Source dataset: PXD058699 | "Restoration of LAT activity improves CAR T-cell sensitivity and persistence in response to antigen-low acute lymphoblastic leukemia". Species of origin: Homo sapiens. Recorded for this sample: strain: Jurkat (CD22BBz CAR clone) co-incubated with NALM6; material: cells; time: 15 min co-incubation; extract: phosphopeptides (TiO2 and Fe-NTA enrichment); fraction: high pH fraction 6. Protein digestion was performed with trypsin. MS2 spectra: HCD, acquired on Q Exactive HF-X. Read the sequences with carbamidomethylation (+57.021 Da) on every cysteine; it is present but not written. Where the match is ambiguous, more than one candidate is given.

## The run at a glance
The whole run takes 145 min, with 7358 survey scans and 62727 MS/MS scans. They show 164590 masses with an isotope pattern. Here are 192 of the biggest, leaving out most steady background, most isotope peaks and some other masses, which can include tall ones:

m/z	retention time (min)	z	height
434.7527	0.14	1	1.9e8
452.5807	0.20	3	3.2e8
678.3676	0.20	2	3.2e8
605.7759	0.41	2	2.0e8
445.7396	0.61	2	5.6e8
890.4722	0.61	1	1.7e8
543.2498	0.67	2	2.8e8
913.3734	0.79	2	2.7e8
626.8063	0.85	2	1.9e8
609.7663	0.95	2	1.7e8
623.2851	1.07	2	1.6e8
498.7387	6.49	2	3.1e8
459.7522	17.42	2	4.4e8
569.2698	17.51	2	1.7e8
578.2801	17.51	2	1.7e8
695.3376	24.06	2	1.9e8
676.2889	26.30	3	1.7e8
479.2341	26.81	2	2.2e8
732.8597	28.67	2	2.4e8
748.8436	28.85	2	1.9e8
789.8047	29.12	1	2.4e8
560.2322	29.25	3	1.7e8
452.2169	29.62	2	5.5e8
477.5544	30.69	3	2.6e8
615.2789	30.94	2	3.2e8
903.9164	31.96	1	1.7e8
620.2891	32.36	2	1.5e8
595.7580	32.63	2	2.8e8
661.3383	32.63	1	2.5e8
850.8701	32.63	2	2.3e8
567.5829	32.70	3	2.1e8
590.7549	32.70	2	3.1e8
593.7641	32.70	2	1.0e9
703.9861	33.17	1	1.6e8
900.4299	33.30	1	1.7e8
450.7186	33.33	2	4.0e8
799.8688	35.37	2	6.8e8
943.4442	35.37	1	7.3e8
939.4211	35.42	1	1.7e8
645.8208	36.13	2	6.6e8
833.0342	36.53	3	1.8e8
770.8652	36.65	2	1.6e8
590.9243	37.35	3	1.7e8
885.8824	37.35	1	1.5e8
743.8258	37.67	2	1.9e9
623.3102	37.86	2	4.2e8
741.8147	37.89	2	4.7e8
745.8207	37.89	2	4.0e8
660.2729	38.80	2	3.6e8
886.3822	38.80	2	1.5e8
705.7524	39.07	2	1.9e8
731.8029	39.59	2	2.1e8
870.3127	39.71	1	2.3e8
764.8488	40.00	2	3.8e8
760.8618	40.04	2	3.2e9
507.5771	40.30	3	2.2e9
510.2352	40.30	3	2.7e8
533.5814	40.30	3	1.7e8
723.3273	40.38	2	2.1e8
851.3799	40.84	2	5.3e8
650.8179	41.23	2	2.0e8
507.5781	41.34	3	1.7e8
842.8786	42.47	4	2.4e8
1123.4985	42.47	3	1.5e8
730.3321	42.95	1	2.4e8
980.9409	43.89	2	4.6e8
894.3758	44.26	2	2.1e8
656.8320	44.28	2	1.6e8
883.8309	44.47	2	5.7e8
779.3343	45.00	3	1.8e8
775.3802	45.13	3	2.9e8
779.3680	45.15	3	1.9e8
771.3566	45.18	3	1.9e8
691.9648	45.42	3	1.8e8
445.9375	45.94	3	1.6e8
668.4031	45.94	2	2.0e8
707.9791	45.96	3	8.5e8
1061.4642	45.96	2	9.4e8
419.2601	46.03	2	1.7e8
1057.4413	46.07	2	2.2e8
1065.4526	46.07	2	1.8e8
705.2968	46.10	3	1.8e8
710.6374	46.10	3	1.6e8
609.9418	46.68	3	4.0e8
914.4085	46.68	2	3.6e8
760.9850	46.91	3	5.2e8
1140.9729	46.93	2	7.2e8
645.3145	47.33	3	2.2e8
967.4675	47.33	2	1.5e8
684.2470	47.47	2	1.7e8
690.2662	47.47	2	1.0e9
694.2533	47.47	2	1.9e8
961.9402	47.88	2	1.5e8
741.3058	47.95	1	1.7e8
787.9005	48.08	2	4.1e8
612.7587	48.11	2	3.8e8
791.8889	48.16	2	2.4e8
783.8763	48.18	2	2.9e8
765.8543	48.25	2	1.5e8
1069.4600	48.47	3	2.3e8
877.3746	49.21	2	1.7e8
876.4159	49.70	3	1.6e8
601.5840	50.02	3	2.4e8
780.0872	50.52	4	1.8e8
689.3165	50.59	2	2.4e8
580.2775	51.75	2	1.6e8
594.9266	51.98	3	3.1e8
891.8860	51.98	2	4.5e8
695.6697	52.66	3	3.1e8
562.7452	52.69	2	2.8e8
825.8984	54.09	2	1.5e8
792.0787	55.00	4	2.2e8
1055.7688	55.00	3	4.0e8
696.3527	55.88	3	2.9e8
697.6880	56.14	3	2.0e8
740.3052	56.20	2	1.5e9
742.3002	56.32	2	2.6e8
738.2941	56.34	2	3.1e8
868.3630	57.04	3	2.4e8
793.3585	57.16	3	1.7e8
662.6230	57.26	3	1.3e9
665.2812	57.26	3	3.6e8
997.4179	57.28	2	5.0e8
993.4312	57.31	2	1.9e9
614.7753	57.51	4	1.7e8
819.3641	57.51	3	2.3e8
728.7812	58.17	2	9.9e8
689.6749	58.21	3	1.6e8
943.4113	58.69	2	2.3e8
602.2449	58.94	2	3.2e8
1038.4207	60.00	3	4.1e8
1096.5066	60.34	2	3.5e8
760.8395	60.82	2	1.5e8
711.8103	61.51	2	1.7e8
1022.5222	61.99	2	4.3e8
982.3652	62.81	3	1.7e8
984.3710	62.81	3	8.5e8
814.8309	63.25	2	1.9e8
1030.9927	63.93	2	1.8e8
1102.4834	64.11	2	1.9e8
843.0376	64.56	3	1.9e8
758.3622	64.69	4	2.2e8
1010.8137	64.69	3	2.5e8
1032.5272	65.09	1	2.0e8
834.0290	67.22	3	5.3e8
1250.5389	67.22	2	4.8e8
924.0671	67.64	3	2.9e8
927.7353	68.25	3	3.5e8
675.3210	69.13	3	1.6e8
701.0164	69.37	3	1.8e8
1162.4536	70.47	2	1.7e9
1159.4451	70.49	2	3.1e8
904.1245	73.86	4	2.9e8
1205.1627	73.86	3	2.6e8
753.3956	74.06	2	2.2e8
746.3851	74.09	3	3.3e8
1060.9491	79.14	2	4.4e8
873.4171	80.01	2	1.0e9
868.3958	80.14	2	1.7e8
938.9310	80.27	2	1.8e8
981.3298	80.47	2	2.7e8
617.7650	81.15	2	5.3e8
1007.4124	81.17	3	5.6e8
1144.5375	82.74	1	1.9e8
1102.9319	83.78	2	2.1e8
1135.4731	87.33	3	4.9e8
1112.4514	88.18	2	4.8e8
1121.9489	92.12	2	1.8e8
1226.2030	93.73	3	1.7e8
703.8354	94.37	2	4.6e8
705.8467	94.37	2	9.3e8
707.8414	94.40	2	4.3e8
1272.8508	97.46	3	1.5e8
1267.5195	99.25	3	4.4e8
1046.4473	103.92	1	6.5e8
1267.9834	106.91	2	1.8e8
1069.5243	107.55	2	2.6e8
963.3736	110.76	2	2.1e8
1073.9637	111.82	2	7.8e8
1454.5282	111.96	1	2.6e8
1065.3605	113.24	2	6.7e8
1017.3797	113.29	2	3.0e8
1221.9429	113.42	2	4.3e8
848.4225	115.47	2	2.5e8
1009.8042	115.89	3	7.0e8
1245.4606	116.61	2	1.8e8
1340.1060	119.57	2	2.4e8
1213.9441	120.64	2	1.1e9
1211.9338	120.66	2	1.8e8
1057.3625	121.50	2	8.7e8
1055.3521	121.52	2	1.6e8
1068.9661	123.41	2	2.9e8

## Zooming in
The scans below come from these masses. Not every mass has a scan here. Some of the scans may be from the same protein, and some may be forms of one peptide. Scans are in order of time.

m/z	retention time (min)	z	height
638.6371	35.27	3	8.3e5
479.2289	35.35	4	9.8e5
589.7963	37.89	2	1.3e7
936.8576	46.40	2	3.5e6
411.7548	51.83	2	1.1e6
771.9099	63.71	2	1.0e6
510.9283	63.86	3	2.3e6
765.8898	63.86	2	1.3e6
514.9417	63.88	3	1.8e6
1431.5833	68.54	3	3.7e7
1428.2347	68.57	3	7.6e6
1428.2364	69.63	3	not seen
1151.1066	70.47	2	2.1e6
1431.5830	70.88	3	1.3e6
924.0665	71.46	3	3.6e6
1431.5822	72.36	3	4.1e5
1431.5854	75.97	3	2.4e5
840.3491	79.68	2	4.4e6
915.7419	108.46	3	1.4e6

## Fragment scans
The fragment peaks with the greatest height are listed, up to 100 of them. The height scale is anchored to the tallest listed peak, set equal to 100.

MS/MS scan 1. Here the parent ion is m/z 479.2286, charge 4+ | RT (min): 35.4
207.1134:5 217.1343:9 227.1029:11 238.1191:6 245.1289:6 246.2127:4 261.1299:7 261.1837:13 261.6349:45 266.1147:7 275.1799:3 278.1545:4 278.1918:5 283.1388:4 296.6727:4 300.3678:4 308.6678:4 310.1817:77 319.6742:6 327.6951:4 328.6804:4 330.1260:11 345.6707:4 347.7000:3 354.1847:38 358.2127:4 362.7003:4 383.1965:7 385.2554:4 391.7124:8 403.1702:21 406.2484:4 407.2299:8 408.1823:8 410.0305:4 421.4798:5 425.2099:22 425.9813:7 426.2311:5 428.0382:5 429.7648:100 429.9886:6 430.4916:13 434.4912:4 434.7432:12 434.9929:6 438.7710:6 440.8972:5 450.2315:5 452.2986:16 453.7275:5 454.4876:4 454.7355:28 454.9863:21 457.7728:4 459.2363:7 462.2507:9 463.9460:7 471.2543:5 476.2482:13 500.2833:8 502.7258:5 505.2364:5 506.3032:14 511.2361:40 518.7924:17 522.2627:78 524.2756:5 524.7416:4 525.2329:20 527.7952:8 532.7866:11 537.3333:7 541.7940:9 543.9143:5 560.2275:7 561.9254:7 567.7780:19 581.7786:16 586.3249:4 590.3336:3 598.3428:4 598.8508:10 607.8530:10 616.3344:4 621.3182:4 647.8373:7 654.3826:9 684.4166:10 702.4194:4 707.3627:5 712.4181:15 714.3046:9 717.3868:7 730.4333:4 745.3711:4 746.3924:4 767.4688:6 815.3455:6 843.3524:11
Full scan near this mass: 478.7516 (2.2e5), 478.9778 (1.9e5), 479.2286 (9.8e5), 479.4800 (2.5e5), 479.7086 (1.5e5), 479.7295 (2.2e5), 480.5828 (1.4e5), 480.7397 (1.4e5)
Identified fragments: 310.1817 y_2 | 425.2099 y_3 | 522.2627 y_4 | 261.6349 y_4^2 | 654.3826 y_5 | 327.6951 y_5^2 | 767.4688 y_6 | 457.7728 y_7^2 | 506.3032 y_8^2 | 278.1545 b_2 | 408.1823 y_3-17 | 505.2364 y_4-17 | 261.1299 b_2-17 | 319.6742 b_5-98^2 | 403.1702 b_6-98^2 | 525.2329 b_8-98^2 | 581.7786 b_9-98^2 | 647.8373 b_10-98^2 | 454.7355 parent-98^4 | 358.2127 PFL internal | 454.9863 parent-98^4 isotope
Interpretation: DR[+6.0201]ES[+79.9663]R[+6.0201]S[+79.9663]PFLK[+4.0251]PDER[+6.0201] (99%)
Protein: Splicing factor, arginine/serine-rich 19 (SCAF1, Q9H7N4)

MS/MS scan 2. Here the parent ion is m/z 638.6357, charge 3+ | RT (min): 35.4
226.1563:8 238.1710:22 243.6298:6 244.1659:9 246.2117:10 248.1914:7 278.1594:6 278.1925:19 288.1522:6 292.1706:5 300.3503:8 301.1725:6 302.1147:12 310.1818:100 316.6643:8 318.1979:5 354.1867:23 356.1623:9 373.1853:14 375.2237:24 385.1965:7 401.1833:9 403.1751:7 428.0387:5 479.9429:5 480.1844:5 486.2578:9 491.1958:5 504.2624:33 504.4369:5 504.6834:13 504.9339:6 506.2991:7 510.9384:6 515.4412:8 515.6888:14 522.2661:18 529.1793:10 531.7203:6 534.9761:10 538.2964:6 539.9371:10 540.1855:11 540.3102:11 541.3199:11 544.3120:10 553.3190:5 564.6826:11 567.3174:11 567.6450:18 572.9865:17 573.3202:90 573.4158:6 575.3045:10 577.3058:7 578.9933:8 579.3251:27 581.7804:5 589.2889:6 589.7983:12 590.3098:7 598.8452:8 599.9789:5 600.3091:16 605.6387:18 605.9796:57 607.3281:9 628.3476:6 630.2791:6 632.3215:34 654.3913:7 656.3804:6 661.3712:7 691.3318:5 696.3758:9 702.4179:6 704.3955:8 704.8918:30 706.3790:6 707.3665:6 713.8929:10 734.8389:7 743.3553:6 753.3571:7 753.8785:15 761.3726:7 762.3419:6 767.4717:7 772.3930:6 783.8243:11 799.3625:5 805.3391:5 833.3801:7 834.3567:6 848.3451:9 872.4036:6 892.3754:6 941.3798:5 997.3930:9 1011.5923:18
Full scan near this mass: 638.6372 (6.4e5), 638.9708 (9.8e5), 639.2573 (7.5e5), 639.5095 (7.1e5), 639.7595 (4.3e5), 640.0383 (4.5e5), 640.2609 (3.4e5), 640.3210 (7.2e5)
Same neutral mass as scan 1, in a different charge state and at about the same time. Shared peaks include scan 1's b_2, y_2, y_4, y_5, y_6 and y_8^2.
Identified fragments: 310.1818 y_2 | 522.2661 y_4 | 654.3913 y_5 | 767.4717 y_6 | 1011.5923 y_8 | 506.2991 y_8^2 | 589.7983 y_9^2 | 278.1594 b_2 | 292.1706 y_2-18 | 504.2624 y_4-18 | 805.3391 b_6-98 | 403.1751 b_6-98^2 | 581.7804 b_9-98^2 | 696.3758 b_11-98^2 | 753.8785 b_12-98^2 | 605.9796 parent-98^3 | 702.4179 PFLK[+4.0251]PD internal
Interpretation: DR[+6.0201]ES[+79.9663]R[+6.0201]S[+79.9663]PFLK[+4.0251]PDER[+6.0201] (99%)
Protein: Splicing factor, arginine/serine-rich 19 (SCAF1, Q9H7N4)

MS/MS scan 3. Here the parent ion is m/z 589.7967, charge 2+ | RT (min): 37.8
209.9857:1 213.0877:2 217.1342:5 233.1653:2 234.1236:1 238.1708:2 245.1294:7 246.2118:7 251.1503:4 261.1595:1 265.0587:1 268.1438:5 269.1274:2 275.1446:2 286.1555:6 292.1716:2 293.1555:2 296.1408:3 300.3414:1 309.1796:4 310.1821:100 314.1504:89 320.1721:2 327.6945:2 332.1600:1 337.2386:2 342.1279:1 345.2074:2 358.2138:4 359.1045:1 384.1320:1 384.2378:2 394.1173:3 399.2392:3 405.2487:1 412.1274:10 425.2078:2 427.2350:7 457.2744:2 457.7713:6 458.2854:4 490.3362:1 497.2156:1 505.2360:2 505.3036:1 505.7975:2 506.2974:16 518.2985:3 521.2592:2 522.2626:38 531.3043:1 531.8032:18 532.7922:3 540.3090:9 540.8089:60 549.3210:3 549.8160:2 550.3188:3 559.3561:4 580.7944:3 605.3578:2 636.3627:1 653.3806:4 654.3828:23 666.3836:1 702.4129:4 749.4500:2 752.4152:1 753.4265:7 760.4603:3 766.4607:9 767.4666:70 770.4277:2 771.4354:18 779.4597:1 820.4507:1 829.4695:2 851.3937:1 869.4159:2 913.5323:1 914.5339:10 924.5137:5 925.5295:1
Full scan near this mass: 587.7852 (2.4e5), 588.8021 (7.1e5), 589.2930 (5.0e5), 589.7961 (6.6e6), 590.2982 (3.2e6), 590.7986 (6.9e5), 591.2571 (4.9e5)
Relative to scan 2, the neutral mass is about 735.31 Da lighter. The peaks in common include that scan's y_2, y_4, y_5, y_6 and y_8^2.
Identified fragments: 310.1821 y_2 | 425.2078 y_3 | 522.2626 y_4 | 654.3828 y_5 | 327.6945 y_5^2 | 767.4666 y_6 | 384.2378 y_6^2 | 914.5339 y_7 | 457.7713 y_7^2 | 506.2974 y_8^2 | 265.0587 b_2 | 412.1274 b_3 | 869.4159 b_7 | 292.1716 y_2-18 | 293.1555 y_2-17 | 505.2360 y_4-17 | 749.4500 y_6-18 | 314.1504 b_3-98 | 394.1173 b_3-18 | 427.2350 b_4-98 | 559.3561 b_5-98 | 771.4354 b_7-98 | 851.3937 b_7-18 | 384.1320 a_3 | 540.8089 parent-98^2 | 580.7944 parent-18^2 | 213.0877 PD internal | 217.1342 PF-28 internal | 233.1653 FL-28 internal | 245.1294 PF internal | 246.2118 LK[+4.0251] internal | 261.1595 FL internal | 342.1279 PDE internal | 345.2074 K[+4.0251]PD internal | 358.2138 PFL internal | 490.3362 PFLK[+4.0251] internal | 702.4129 PFLK[+4.0251]PD internal
Interpretation: S[+79.9663]PFLK[+4.0251]PDER[+6.0201] (99%)
Protein: Splicing factor, arginine/serine-rich 19 (SCAF1, Q9H7N4)

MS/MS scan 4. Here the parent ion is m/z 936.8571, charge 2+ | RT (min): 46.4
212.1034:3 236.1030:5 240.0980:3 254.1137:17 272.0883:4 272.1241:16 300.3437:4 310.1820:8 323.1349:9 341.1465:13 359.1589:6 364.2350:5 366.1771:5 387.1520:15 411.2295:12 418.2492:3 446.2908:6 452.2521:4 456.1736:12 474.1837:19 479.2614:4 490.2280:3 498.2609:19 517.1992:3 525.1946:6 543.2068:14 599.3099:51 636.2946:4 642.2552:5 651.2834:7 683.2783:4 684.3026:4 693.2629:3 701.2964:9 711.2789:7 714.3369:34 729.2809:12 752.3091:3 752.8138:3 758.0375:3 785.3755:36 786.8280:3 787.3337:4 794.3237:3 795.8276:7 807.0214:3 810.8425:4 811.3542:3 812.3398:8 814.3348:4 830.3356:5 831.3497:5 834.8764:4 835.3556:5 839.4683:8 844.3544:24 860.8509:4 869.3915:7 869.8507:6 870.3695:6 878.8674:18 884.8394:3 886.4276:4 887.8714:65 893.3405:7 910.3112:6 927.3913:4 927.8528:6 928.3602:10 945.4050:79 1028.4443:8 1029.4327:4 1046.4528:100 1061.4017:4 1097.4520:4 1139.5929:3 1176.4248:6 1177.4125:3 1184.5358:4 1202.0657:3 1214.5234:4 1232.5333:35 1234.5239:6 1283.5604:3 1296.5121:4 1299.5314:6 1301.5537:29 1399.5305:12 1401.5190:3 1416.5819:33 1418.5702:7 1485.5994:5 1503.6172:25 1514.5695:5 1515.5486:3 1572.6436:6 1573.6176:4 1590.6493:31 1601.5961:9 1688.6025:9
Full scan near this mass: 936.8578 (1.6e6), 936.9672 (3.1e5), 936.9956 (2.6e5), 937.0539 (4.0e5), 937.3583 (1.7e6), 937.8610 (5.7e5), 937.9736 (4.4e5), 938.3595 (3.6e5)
Identified fragments: 310.1820 y_2 | 411.2295 y_3 | 498.2609 y_4 | 599.3099 y_5 | 714.3369 y_6 | 785.3755 y_7 | 945.4050 y_8 | 1046.4528 y_9 | 1232.5333 y_10 | 1399.5305 y_11 | 1514.5695 y_12 | 1601.5961 y_13 | 893.3405 y_15^2 | 272.1241 b_3 | 359.1589 b_4 | 474.1837 b_5 | 927.3913 y_8-18 | 1028.4443 y_9-18 | 1029.4327 y_9-17 | 1214.5234 y_10-18 | 1301.5537 y_11-98 | 651.2834 y_11-98^2 | 1416.5819 y_12-98 | 1503.6172 y_13-98 | 752.3091 y_13-98^2 | 1590.6493 y_14-98 | 795.8276 y_14-98^2 | 844.3544 y_15-98^2 | 254.1137 b_3-18 | 341.1465 b_4-18 | 456.1736 b_5-18 | 543.2068 b_6-98 | 729.2809 b_7-98 | 830.3356 b_8-98 | 1061.4017 b_10-98 | 1176.4248 b_11-98 | 887.8714 parent-98^2 | 927.8528 parent-18^2 | 387.1520 PSSD internal | 752.8138 y_13-98^2 isotope | 928.3602 parent-18^2 isotope
Interpretation: SPSSDS[+79.9663]WTCADTSTER[+6.0201] (99%)
Protein: ADP-ribosylation factor GTPase-activating protein 1 (ARFGAP1, Q8N6T3)

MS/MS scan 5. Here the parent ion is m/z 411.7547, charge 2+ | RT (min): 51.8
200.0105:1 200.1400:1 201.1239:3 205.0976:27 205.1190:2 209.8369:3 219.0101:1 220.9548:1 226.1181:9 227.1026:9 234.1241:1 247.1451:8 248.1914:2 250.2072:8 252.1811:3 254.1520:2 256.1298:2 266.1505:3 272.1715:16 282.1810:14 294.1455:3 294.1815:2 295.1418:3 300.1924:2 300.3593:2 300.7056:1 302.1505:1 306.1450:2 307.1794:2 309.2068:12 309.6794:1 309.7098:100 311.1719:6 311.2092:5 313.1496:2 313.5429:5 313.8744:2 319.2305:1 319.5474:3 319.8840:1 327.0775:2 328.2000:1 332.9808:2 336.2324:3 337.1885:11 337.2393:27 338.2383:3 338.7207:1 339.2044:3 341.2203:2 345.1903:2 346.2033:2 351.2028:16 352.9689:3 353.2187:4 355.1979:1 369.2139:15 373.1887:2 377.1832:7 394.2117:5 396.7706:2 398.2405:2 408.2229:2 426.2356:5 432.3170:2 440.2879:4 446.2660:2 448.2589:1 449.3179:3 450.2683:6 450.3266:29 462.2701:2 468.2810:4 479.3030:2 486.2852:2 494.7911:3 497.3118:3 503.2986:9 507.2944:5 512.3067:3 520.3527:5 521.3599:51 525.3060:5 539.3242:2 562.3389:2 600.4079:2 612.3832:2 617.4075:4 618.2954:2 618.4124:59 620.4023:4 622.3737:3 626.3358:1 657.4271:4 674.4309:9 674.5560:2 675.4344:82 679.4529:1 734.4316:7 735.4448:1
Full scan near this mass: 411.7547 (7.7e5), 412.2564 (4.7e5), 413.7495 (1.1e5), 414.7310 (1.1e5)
Identified fragments: 250.2072 y_2 | 337.2393 y_3 | 450.3266 y_4 | 521.3599 y_5 | 618.4124 y_6 | 309.7098 y_6^2 | 675.4344 y_7 | 205.0976 b_2 | 302.1505 b_3 | 373.1887 b_4 | 319.2305 y_3-18 | 432.3170 y_4-18 | 252.1811 y_5-18^2 | 600.4079 y_6-18 | 300.7056 y_6-18^2 | 657.4271 y_7-18 | 345.1903 a_4 | 201.1239 LS internal | 226.1181 GPA internal | 282.1810 PAL internal | 300.1924 LSV internal | 339.2044 GPAL internal | 369.2139 PALS internal | 468.2810 PALSV internal
Interpretation: FGPALSVK[+4.0251] (99%)
Protein: Polyadenylate-binding protein 1 (PABPC1, P11940) (or a close relative)

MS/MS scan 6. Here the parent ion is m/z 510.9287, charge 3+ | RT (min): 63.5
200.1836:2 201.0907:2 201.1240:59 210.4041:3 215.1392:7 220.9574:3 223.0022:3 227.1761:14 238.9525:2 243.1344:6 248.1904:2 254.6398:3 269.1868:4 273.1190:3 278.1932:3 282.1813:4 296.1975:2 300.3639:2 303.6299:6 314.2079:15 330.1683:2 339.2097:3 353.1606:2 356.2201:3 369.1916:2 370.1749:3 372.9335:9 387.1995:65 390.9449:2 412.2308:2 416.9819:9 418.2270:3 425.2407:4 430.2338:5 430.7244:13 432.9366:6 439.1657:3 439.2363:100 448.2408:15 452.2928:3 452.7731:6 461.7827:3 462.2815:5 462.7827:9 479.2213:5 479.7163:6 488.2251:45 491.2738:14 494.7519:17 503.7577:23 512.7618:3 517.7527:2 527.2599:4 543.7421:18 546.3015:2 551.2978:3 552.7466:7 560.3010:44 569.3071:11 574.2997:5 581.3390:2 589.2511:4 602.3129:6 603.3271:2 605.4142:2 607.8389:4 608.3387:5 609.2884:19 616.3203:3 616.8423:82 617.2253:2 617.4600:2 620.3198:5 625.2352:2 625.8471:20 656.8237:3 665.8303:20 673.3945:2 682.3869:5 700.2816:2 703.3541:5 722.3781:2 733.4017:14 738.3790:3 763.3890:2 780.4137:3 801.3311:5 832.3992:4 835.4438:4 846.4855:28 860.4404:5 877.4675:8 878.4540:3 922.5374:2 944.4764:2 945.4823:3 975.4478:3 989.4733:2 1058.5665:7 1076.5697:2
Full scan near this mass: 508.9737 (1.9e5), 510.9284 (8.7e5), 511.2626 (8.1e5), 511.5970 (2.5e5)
Identified fragments: 387.1995 y_3 | 625.2352 y_5 | 975.4478 y_8 | 488.2251 y_8^2 | 552.7466 y_9^2 | 609.2884 y_10^2 | 665.8303 y_11^2 | 722.3781 y_12^2 | 201.1240 b_2 | 314.2079 b_3 | 273.1190 y_2-17 | 369.1916 y_3-18 | 370.1749 y_3-17 | 527.2599 y_5-98 | 780.4137 y_7-98 | 877.4675 y_8-98 | 439.2363 y_8-98^2 | 479.2213 y_8-18^2 | 479.7163 y_8-17^2 | 503.7577 y_9-98^2 | 543.7421 y_9-18^2 | 560.3010 y_10-98^2 | 616.8423 y_11-98^2 | 656.8237 y_11-18^2 | 296.1975 b_3-18 | 215.1392 LE-28 internal | 227.1761 LL internal | 243.1344 LE internal | 356.2201 LLE internal | 589.2511 PPRGT[+79.9663] internal
Interpretation: SLLLEPPRGT[+79.9663]PDR (99%)
Protein: Kelch-like protein 22 (KLHL22, Q53GT1)

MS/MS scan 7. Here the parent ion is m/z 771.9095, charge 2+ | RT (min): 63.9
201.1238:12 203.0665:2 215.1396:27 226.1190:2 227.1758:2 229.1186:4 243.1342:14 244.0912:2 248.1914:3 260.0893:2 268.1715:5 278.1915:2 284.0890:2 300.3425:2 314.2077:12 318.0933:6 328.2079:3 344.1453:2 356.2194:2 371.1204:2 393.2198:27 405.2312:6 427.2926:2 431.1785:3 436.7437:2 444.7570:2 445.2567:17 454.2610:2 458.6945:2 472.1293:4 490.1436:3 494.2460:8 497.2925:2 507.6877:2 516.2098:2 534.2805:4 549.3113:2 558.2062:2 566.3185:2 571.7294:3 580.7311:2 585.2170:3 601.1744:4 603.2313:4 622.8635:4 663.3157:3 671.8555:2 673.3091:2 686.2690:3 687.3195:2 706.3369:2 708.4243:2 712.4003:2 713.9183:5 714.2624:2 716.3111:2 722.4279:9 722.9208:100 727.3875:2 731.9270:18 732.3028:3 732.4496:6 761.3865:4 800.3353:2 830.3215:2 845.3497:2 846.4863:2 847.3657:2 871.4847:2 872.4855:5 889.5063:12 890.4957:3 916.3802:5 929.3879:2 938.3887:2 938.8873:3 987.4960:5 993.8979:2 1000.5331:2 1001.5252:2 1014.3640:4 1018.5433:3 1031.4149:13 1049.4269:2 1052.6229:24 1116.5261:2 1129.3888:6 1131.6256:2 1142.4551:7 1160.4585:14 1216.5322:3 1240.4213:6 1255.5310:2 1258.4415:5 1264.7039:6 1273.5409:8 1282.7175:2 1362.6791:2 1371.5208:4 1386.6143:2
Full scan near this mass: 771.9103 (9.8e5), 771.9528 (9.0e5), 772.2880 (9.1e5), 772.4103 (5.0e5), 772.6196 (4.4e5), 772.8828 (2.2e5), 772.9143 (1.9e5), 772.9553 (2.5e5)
Compared with scan 6, the neutral mass is about 12.04 Da heavier. The peaks in common include that scan's b_2 and b_3. Shifted by that mass, divided by the ion's charge: that scan's y_8^2 to 494.2460, y_11^2 to 671.8555.
Identified fragments: 393.2198 y_3 | 494.2460 y_8^2 | 1116.5261 y_9 | 671.8555 y_11^2 | 201.1238 b_2 | 314.2077 b_3 | 427.2926 b_4 | 1362.6791 b_12 | 889.5063 y_8-98 | 445.2567 y_8-98^2 | 1018.5433 y_9-98 | 1131.6256 y_10-98 | 566.3185 y_10-98^2 | 622.8635 y_11-98^2 | 1052.6229 b_10-98 | 1264.7039 b_12-98 | 722.9208 parent-98^2 | 215.1396 LE-28 internal | 227.1758 LL internal | 243.1342 LE internal | 356.2194 LLE internal
Interpretation: SLLLEPPR[+6.0201]GT[+79.9663]PDR[+6.0201] (99%)
Protein: Kelch-like protein 22 (KLHL22, Q53GT1)

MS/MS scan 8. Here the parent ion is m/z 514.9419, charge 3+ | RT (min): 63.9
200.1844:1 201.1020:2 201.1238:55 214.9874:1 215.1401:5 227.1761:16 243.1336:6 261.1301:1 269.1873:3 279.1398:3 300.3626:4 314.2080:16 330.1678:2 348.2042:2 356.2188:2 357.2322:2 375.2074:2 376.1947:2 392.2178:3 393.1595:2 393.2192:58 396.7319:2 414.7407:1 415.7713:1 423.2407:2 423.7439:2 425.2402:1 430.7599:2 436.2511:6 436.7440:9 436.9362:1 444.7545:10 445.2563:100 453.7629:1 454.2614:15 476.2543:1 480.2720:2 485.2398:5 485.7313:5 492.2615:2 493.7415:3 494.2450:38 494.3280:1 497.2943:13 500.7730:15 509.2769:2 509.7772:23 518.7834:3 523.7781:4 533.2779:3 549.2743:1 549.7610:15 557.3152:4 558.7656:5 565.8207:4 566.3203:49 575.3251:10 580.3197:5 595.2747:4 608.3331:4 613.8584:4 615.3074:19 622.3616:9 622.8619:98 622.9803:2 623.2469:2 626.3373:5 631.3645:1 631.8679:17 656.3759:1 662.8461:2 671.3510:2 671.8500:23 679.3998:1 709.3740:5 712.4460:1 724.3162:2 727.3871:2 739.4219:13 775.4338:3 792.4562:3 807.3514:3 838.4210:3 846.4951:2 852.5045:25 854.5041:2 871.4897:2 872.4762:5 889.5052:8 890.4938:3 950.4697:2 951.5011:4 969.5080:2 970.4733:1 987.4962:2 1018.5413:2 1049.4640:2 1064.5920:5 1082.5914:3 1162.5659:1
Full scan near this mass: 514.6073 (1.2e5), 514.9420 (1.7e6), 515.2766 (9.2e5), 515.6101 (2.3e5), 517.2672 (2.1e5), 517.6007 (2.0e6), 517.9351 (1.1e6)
The same neutral mass as scan 7, in a different charge state and at about the same time. The peaks in common include scan 7's b_2, b_3, y_3, y_8^2 and y_11^2.
Identified fragments: 393.2192 y_3 | 494.2450 y_8^2 | 558.7656 y_9^2 | 615.3074 y_10^2 | 671.8500 y_11^2 | 201.1238 b_2 | 314.2080 b_3 | 279.1398 y_2-17 | 375.2074 y_3-18 | 376.1947 y_3-17 | 476.2543 y_4-98 | 533.2779 y_5-98 | 348.2042 y_6-98^2 | 792.4562 y_7-98 | 396.7319 y_7-98^2 | 889.5052 y_8-98 | 445.2563 y_8-98^2 | 485.2398 y_8-18^2 | 485.7313 y_8-17^2 | 1018.5413 y_9-98 | 509.7772 y_9-98^2 | 549.7610 y_9-18^2 | 566.3203 y_10-98^2 | 622.8619 y_11-98^2 | 662.8461 y_11-18^2 | 679.3998 y_12-98^2 | 215.1401 LE-28 internal | 227.1761 LL internal | 243.1336 LE internal | 356.2188 LLE internal | 357.2322 PPR[+6.0201] internal | 595.2747 PPR[+6.0201]GT[+79.9663] internal
Interpretation: SLLLEPPR[+6.0201]GT[+79.9663]PDR[+6.0201] (99%)
Protein: Kelch-like protein 22 (KLHL22, Q53GT1)

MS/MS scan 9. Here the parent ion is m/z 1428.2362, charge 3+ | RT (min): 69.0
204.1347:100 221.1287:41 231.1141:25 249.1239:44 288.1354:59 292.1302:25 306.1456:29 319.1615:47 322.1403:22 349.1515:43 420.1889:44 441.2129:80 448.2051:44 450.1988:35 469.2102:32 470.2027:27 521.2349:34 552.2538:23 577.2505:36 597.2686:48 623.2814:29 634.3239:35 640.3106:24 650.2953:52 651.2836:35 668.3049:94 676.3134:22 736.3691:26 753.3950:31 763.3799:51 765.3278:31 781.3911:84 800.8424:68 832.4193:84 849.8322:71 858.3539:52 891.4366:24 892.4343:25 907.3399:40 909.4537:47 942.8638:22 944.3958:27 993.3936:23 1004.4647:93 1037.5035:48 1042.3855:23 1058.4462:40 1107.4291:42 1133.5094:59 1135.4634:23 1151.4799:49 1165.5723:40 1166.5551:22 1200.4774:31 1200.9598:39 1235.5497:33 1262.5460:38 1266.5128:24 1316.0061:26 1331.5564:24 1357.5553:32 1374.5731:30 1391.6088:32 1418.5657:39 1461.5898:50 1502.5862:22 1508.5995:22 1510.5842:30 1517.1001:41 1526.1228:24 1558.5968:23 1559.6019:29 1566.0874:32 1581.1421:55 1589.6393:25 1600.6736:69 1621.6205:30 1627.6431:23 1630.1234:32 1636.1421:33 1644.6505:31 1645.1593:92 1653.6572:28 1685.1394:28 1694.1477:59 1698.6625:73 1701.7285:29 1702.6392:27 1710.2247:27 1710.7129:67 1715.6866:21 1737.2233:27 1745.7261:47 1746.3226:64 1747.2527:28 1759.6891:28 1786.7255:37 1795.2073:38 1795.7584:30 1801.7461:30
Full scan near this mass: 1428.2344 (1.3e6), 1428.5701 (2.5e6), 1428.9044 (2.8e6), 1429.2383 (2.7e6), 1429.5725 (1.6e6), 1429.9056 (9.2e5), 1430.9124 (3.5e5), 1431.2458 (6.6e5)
Identified fragments: 204.1347 y_2 | 319.1615 y_3 | 448.2051 y_4 | 577.2505 y_5 | 676.3134 y_6 | 832.4193 y_7 | 1004.4647 y_9 | 1133.5094 y_10 | 1262.5460 y_11 | 1391.6088 y_12 | 1558.5968 y_13 | 1042.3855 y_18^2 | 249.1239 b_2 | 306.1456 b_3 | 469.2102 b_4 | 597.2686 b_5 | 668.3049 b_6 | 781.3911 b_7 | 909.4537 b_8 | 1037.5035 b_9 | 1165.5723 b_10 | 1374.5731 y_12-17 | 1698.6625 y_15-98 | 849.8322 y_15-98^2 | 907.3399 y_16-98^2 | 942.8638 y_17-98^2 | 993.3936 y_18-98^2 | 1107.4291 y_21-98^2 | 1510.5842 y_29-98^2 | 231.1141 b_2-18 | 288.1354 b_3-18 | 650.2953 b_6-18 | 651.2836 b_6-17 | 763.3799 b_7-18 | 891.4366 b_8-18 | 221.1287 a_2 | 441.2129 a_4 | 640.3106 a_6 | 753.3950 a_7 | 292.1302 YQ internal | 322.1403 TGY internal | 349.1515 GYQ internal | 420.1889 GYQA internal | 450.1988 TGYQ internal | 892.4343 b_8-18 isotope | 1559.6019 y_13 isotope
Interpretation: FTGYQAIQQQSSSETEGEGGNTADAS[+79.9663]S[+79.9663]EEEGDRVEEDGK (99%)
Protein: Hepatoma-derived growth factor-related protein 3 (HDGFL3, Q9Y3E1)

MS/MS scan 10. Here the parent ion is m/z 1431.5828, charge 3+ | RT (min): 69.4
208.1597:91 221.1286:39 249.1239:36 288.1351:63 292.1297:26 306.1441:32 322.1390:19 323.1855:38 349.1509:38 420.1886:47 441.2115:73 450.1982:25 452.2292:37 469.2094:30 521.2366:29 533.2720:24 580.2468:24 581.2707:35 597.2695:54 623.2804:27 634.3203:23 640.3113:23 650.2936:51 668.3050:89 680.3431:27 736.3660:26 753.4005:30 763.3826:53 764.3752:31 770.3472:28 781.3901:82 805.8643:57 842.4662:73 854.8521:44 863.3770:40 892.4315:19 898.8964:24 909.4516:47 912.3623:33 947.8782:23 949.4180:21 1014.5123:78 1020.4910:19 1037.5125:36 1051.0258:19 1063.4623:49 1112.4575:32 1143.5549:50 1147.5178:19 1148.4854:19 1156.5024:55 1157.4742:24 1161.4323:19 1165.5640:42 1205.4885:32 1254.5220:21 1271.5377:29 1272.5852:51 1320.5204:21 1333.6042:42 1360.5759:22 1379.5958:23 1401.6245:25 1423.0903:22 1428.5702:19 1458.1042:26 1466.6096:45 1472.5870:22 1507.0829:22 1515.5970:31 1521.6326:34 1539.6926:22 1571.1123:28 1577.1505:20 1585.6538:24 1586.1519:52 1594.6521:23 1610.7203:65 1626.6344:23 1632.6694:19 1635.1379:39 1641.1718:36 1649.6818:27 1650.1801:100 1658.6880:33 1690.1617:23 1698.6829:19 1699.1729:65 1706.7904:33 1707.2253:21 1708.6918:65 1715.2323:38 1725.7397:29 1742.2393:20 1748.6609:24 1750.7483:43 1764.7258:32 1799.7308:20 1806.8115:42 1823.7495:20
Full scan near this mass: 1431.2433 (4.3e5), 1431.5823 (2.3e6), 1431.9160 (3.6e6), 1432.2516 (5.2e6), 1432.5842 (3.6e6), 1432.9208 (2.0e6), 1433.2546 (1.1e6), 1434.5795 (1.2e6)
Compared with scan 9, this peptide measures about 10.04 Da heavier. The peaks in common include that scan's b_3, b_4, b_5, b_6, b_7, b_8, b_9 and b_10. Moved by the same mass: scan 9's y_7 to 842.4662, y_9 to 1014.5123, y_10 to 1143.5549, y_11 to 1272.5852, y_12 to 1401.6245.
Identified fragments: 208.1597 y_2 | 323.1855 y_3 | 452.2292 y_4 | 581.2707 y_5 | 680.3431 y_6 | 842.4662 y_7 | 1014.5123 y_9 | 1143.5549 y_10 | 1272.5852 y_11 | 1401.6245 y_12 | 1161.4323 y_21^2 | 249.1239 b_2 | 306.1441 b_3 | 469.2094 b_4 | 597.2695 b_5 | 668.3050 b_6 | 781.3901 b_7 | 909.4516 b_8 | 1037.5125 b_9 | 1165.5640 b_10 | 1708.6918 y_15-98 | 854.8521 y_15-98^2 | 1823.7495 y_16-98 | 912.3623 y_16-98^2 | 947.8782 y_17-98^2 | 1112.4575 y_21-98^2 | 1205.4885 y_23-98^2 | 1320.5204 y_25-98^2 | 1428.5702 y_27-98^2 | 1515.5970 y_29-98^2 | 1799.7308 y_34-98^2 | 288.1351 b_3-18 | 580.2468 b_5-17 | 650.2936 b_6-18 | 763.3826 b_7-18 | 764.3752 b_7-17 | 892.4315 b_8-17 | 1020.4910 b_9-17 | 221.1286 a_2 | 441.2115 a_4 | 640.3113 a_6 | 292.1297 YQ internal | 322.1390 TGY internal | 349.1509 GYQ internal | 420.1886 GYQA internal | 450.1982 TGYQ internal
Interpretation: FTGYQAIQQQSSSETEGEGGNTADAS[+79.9663]S[+79.9663]EEEGDR[+6.0201]VEEDGK[+4.0251] (99%)
Protein: Hepatoma-derived growth factor-related protein 3 (HDGFL3, Q9Y3E1)

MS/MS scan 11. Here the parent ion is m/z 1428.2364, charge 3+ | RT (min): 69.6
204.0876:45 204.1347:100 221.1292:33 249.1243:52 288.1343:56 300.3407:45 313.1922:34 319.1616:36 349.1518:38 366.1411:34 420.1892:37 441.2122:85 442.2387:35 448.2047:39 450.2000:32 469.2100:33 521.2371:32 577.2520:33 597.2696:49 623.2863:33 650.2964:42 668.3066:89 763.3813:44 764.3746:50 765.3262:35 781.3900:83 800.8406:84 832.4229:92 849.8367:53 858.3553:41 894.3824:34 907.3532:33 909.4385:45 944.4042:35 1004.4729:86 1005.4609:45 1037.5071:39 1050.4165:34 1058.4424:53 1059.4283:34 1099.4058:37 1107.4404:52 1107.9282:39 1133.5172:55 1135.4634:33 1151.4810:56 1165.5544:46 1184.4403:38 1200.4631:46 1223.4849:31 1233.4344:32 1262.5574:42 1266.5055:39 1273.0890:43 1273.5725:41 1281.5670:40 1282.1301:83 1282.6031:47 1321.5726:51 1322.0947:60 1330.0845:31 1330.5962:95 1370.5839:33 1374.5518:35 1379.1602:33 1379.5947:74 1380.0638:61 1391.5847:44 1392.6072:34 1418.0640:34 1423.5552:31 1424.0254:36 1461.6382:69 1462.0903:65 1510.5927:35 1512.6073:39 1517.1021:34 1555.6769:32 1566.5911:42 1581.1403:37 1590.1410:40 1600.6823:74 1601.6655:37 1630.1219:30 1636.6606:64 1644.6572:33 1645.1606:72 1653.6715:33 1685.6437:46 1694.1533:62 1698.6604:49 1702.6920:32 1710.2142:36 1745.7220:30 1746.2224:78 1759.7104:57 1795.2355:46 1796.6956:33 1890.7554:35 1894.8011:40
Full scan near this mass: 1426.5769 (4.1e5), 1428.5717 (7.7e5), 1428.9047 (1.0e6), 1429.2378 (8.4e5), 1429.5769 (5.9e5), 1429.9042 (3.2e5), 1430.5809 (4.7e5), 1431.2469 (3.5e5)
The same precursor as scan 9. Shared peaks include that scan's y_3, y_4, y_5, y_7, y_9, y_10, y_11 and y_12.
Identified fragments: 204.1347 y_2 | 319.1616 y_3 | 448.2047 y_4 | 577.2520 y_5 | 832.4229 y_7 | 1004.4729 y_9 | 1133.5172 y_10 | 1262.5574 y_11 | 1391.5847 y_12 | 1099.4058 y_19^2 | 249.1243 b_2 | 469.2100 b_4 | 597.2696 b_5 | 668.3066 b_6 | 781.3900 b_7 | 909.4385 b_8 | 1037.5071 b_9 | 1165.5544 b_10 | 1374.5518 y_12-17 | 1698.6604 y_15-98 | 849.8367 y_15-98^2 | 907.3532 y_16-98^2 | 1050.4165 y_19-98^2 | 1107.4404 y_21-98^2 | 1200.4631 y_23-98^2 | 1423.5552 y_27-98^2 | 1510.5927 y_29-98^2 | 1702.6920 y_32-98^2 | 288.1343 b_3-18 | 650.2964 b_6-18 | 763.3813 b_7-18 | 764.3746 b_7-17 | 221.1292 a_2 | 441.2122 a_4 | 349.1518 GYQ internal | 420.1892 GYQA internal | 450.2000 TGYQ internal
Interpretation: FTGYQAIQQQSSSETEGEGGNTADAS[+79.9663]S[+79.9663]EEEGDRVEEDGK (95%)
Protein: Hepatoma-derived growth factor-related protein 3 (HDGFL3, Q9Y3E1)

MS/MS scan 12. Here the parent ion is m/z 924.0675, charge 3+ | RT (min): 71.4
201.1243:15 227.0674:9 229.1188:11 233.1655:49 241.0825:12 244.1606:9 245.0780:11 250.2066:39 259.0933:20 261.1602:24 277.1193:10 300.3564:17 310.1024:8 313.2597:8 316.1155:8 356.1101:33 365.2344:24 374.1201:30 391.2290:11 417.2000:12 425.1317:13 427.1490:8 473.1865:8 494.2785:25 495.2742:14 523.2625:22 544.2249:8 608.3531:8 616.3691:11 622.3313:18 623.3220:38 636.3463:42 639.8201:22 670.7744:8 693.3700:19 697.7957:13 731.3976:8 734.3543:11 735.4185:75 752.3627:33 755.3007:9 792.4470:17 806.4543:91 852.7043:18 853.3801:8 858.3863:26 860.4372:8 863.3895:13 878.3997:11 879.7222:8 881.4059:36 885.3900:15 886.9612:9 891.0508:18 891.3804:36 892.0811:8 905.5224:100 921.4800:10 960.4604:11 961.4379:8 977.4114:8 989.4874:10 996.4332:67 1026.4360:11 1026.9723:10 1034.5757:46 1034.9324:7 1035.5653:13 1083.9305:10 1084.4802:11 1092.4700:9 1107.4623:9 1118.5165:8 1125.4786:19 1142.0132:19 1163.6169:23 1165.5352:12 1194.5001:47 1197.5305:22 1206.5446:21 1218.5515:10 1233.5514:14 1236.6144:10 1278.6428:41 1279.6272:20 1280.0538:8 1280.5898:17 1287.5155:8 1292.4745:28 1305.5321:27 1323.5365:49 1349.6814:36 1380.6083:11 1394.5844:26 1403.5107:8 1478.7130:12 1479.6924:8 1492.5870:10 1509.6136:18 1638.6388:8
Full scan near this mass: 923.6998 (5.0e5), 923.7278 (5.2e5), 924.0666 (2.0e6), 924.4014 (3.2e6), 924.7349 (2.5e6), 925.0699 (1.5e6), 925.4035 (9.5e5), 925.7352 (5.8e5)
Identified fragments: 1163.6169 y_10 | 1278.6428 y_11 | 639.8201 y_11^2 | 259.0933 b_2 | 891.3804 b_8 | 1492.5870 b_15 | 752.3627 y_14-18^2 | 241.0825 b_2-18 | 1125.4786 b_22-18^2 | 863.3895 a_8
Interpretation: EEENKSSSEGGDAGN[+0.9840]DTRNTTSDLQK (35%); else EEEN[+0.9840]KSSSEGGDAGNDTRNTTSDLQK (15%); else other (50%)
Protein: Hepatoma-derived growth factor-related protein 3 (HDGFL3, Q9Y3E1), if the peptide is right

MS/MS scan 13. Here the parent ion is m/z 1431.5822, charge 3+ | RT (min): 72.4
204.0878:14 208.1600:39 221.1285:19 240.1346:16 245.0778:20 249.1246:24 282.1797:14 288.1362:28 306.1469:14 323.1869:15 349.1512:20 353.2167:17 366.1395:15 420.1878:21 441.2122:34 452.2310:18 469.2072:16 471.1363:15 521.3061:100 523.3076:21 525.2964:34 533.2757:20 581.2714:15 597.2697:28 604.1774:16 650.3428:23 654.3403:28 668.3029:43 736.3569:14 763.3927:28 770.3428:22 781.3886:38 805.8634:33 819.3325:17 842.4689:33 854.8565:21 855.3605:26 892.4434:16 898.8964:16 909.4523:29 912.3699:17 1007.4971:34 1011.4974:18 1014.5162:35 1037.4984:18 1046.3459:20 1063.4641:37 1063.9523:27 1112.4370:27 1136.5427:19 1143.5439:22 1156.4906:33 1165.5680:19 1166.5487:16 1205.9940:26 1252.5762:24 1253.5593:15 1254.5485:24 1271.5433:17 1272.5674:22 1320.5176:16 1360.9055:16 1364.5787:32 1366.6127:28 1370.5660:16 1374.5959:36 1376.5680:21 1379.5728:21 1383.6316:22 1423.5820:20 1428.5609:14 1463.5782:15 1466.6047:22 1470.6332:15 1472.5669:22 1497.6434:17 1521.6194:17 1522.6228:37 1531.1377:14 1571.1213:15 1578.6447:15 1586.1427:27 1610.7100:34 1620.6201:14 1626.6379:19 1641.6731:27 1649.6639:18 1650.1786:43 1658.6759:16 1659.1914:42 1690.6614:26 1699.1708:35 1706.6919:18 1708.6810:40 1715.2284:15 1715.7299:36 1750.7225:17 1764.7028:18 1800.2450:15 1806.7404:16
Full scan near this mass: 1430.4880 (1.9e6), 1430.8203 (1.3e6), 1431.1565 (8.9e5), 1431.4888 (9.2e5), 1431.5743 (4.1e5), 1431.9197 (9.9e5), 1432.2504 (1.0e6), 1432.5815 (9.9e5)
The same precursor as scan 10, but 3 min later. The peaks in common include scan 10's b_10, y_2, y_3, y_4, y_5, y_7, y_9 and y_10.
Identified fragments: 208.1600 y_2 | 323.1869 y_3 | 452.2310 y_4 | 581.2714 y_5 | 842.4689 y_7 | 1014.5162 y_9 | 1143.5439 y_10 | 249.1246 b_2 | 306.1469 b_3 | 469.2072 b_4 | 597.2697 b_5 | 668.3029 b_6 | 781.3886 b_7 | 909.4523 b_8 | 1037.4984 b_9 | 1165.5680 b_10 | 1252.5762 b_11 | 1383.6316 y_12-18 | 1470.6332 y_13-98 | 819.3325 y_14-98^2 | 1708.6810 y_15-98 | 854.8565 y_15-98^2 | 912.3699 y_16-98^2 | 1112.4370 y_21-98^2 | 1320.5176 y_25-98^2 | 1428.5609 y_27-98^2 | 288.1362 b_3-18 | 221.1285 a_2 | 441.2122 a_4 | 349.1512 GYQ internal | 420.1878 GYQA internal | 855.3605 y_15-98^2 isotope
Interpretation: FTGYQAIQQQSSSETEGEGGNTADAS[+79.9663]S[+79.9663]EEEGDR[+6.0201]VEEDGK[+4.0251] (99%)
Protein: Hepatoma-derived growth factor-related protein 3 (HDGFL3, Q9Y3E1)

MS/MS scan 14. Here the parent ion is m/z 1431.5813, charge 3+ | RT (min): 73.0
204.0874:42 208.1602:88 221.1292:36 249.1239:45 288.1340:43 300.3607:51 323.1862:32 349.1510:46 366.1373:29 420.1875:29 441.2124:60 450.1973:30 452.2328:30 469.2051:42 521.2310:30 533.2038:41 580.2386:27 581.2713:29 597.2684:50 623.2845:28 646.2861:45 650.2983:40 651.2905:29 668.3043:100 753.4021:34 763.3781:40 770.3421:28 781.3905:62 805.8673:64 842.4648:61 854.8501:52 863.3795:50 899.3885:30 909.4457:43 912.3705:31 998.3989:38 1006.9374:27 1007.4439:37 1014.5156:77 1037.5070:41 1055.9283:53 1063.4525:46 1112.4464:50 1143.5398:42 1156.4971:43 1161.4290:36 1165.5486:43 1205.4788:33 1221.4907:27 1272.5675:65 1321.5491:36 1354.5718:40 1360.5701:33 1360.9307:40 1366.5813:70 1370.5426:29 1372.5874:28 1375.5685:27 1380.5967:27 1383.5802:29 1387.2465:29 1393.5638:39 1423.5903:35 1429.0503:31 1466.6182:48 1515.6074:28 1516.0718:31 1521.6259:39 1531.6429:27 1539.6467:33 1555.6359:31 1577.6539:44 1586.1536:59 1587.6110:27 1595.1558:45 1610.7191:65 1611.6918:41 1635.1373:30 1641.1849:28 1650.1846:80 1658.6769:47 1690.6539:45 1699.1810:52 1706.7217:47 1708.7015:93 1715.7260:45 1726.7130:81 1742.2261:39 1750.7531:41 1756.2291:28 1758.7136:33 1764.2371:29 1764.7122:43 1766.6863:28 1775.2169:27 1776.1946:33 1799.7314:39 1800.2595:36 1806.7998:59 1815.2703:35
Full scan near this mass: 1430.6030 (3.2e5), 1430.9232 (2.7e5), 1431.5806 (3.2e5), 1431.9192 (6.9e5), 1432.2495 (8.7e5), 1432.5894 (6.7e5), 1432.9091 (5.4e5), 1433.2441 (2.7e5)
The same precursor as scan 13. Shared peaks include that scan's b_10, y_2, y_3, y_4, y_5, y_7, y_9 and y_10.
Identified fragments: 208.1602 y_2 | 323.1862 y_3 | 452.2328 y_4 | 581.2713 y_5 | 842.4648 y_7 | 1014.5156 y_9 | 1143.5398 y_10 | 1161.4290 y_21^2 | 249.1239 b_2 | 469.2051 b_4 | 597.2684 b_5 | 668.3043 b_6 | 781.3905 b_7 | 909.4457 b_8 | 1037.5070 b_9 | 1165.5486 b_10 | 1708.7015 y_15-98 | 854.8501 y_15-98^2 | 912.3705 y_16-98^2 | 998.3989 y_18-98^2 | 1112.4464 y_21-98^2 | 1205.4788 y_23-98^2 | 1515.6074 y_29-98^2 | 1764.2371 y_33-98^2 | 1799.7314 y_34-98^2 | 288.1340 b_3-18 | 580.2386 b_5-17 | 650.2983 b_6-18 | 763.3781 b_7-18 | 221.1292 a_2 | 441.2124 a_4 | 349.1510 GYQ internal | 420.1875 GYQA internal | 450.1973 TGYQ internal
Interpretation: FTGYQAIQQQSSSETEGEGGNTADAS[+79.9663]S[+79.9663]EEEGDR[+6.0201]VEEDGK[+4.0251] (98%)
Protein: Hepatoma-derived growth factor-related protein 3 (HDGFL3, Q9Y3E1)

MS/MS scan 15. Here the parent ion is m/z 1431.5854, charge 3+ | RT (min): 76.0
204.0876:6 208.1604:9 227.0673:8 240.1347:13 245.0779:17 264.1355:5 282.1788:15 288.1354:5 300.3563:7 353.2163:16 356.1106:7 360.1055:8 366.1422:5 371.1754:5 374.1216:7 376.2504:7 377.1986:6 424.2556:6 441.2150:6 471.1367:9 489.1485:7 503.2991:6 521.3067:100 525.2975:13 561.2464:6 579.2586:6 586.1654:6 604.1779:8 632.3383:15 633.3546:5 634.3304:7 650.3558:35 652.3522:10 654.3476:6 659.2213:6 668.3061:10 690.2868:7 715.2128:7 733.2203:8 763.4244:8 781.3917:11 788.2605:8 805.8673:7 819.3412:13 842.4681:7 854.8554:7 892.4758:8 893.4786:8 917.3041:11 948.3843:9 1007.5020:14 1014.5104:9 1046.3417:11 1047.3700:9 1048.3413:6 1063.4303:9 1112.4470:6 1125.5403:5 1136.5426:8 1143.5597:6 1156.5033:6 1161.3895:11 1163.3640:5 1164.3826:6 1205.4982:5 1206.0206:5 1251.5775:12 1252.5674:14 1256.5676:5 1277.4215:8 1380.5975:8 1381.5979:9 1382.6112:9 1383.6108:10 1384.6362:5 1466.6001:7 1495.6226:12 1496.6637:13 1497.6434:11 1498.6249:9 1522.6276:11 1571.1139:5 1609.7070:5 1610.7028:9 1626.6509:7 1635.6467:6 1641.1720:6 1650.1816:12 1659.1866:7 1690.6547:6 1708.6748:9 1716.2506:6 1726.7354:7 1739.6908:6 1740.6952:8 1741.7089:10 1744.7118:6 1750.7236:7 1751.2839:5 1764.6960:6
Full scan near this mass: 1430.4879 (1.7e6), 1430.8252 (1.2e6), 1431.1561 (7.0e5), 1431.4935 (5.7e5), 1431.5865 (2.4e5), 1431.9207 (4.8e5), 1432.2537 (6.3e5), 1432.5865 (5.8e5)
The same precursor as scan 10, but 7 min later. Shared peaks include that scan's b_6, b_7, y_2, y_7, y_9 and y_10.
Identified fragments: 208.1604 y_2 | 842.4681 y_7 | 1014.5104 y_9 | 1143.5597 y_10 | 668.3061 b_6 | 781.3917 b_7 | 1125.5403 y_10-18 | 819.3412 y_14-98^2 | 854.8554 y_15-98^2 | 1112.4470 y_21-98^2 | 1205.4982 y_23-98^2 | 288.1354 b_3-18 | 579.2586 b_5-18
Interpretation: FTGYQAIQQQSSSETEGEGGNTADAS[+79.9663]S[+79.9663]EEEGDR[+6.0201]VEEDGK[+4.0251] (85%); else other (15%)
Protein: Hepatoma-derived growth factor-related protein 3 (HDGFL3, Q9Y3E1)

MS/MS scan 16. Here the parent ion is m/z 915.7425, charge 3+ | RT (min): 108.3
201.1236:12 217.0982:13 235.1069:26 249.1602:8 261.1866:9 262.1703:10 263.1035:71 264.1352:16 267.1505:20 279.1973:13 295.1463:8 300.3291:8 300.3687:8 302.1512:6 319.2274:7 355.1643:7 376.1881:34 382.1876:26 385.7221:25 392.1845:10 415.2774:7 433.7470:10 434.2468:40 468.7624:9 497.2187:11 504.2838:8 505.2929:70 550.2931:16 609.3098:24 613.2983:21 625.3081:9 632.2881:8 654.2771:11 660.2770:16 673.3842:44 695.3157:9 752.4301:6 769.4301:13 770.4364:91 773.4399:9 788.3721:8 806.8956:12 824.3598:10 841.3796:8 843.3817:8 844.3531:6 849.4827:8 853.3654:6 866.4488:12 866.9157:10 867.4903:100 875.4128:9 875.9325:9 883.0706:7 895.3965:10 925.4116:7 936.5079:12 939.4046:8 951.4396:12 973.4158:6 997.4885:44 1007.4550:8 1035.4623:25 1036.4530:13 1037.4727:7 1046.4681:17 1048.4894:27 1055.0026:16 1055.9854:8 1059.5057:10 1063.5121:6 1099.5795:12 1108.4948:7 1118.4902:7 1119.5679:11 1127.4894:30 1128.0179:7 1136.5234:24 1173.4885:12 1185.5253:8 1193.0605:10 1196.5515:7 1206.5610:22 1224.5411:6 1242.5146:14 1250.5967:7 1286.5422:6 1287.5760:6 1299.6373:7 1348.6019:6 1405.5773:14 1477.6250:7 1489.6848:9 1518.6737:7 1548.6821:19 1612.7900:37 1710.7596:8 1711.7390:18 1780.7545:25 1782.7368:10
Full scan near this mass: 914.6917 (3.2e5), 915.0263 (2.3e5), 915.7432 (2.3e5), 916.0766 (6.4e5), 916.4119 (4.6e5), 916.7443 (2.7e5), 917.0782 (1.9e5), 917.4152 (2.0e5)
Identified fragments: 279.1973 y_2 | 505.2929 y_4 | 673.3842 y_6 | 770.4364 y_7 | 385.7221 y_7^2 | 867.4903 y_8 | 434.2468 y_8^2 | 1710.7596 y_15 | 1046.4681 y_18^2 | 1185.5253 y_20^2 | 263.1035 b_2 | 376.1881 b_3 | 654.2771 b_5 | 1035.4623 b_8 | 1348.6019 b_11 | 1477.6250 b_12 | 1548.6821 b_13 | 1711.7390 b_14 | 261.1866 y_2-18 | 262.1703 y_2-17 | 752.4301 y_7-18 | 849.4827 y_8-18 | 936.5079 y_9-98 | 468.7624 y_9-98^2 | 1099.5795 y_10-98 | 550.2931 y_10-98^2 | 1612.7900 y_15-98 | 806.8956 y_15-98^2 | 997.4885 y_18-98^2 | 1037.4727 y_18-18^2 | 1055.0026 y_19-98^2 | 1136.5234 y_20-98^2 | 1780.7545 b_15-98 | 939.4046 b_16-98^2 | 1036.4530 b_18-98^2 | 235.1069 a_2 | 355.1643 PEQ internal | 382.1876 PFH internal | 392.1845 DIY internal | 497.2187 DPFH internal | 695.3157 PFHPTD internal
Interpretation: FDIYDPFHPTDEAYS[+79.9663]PPPAPEQK[+4.0251] (99%)
Protein: Splicing factor, arginine/serine-rich 19 (SCAF1, Q9H7N4)

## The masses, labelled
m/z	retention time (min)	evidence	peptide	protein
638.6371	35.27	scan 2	DR[+6.0201]ES[+79.9663]R[+6.0201]S[+79.9663]PFLK[+4.0251]PDER[+6.0201]	SCAF1
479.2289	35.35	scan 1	DR[+6.0201]ES[+79.9663]R[+6.0201]S[+79.9663]PFLK[+4.0251]PDER[+6.0201]	SCAF1
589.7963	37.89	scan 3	S[+79.9663]PFLK[+4.0251]PDER[+6.0201]	SCAF1
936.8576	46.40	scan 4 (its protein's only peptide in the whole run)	SPSSDS[+79.9663]WTCADTSTER[+6.0201]	ARFGAP1 (rests on one peptide)
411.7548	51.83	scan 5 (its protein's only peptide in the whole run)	FGPALSVK[+4.0251]	PABPC1 (or a close relative) (rests on one peptide)
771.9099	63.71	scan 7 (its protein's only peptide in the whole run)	SLLLEPPR[+6.0201]GT[+79.9663]PDR[+6.0201]	KLHL22 (rests on one peptide)
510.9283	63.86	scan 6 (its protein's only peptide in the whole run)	SLLLEPPRGT[+79.9663]PDR	KLHL22 (rests on one peptide)
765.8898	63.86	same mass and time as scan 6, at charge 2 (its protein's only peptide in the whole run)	SLLLEPPRGT[+79.9663]PDR	KLHL22 (rests on one peptide)
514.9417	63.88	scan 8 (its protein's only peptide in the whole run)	SLLLEPPR[+6.0201]GT[+79.9663]PDR[+6.0201]	KLHL22 (rests on one peptide)
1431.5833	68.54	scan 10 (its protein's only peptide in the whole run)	FTGYQAIQQQSSSETEGEGGNTADAS[+79.9663]S[+79.9663]EEEGDR[+6.0201]VEEDGK[+4.0251]	HDGFL3 (rests on one peptide)
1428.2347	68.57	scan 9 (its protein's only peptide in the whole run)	FTGYQAIQQQSSSETEGEGGNTADAS[+79.9663]S[+79.9663]EEEGDRVEEDGK	HDGFL3 (rests on one peptide)
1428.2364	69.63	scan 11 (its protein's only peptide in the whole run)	FTGYQAIQQQSSSETEGEGGNTADAS[+79.9663]S[+79.9663]EEEGDRVEEDGK	HDGFL3 (rests on one peptide)
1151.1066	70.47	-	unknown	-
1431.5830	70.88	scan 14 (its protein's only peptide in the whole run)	FTGYQAIQQQSSSETEGEGGNTADAS[+79.9663]S[+79.9663]EEEGDR[+6.0201]VEEDGK[+4.0251]	HDGFL3 (rests on one peptide)
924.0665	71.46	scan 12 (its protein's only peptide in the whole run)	EEENKSSSEGGDAGN[+0.9840]DTRNTTSDLQK (only a guess)	HDGFL3, if the peptide is right (rests on one peptide)
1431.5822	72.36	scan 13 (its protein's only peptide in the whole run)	FTGYQAIQQQSSSETEGEGGNTADAS[+79.9663]S[+79.9663]EEEGDR[+6.0201]VEEDGK[+4.0251]	HDGFL3 (rests on one peptide)
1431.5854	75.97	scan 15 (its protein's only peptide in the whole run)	FTGYQAIQQQSSSETEGEGGNTADAS[+79.9663]S[+79.9663]EEEGDR[+6.0201]VEEDGK[+4.0251]	HDGFL3 (rests on one peptide)
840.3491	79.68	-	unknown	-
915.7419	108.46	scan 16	FDIYDPFHPTDEAYS[+79.9663]PPPAPEQK[+4.0251]	SCAF1

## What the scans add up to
- Scans 1, 2, 3 and 16: 3 peptides of Splicing factor, arginine/serine-rich 19 (SCAF1, Q9H7N4). These scans cover residues 225-247 and 869-882 of its 1312 residues.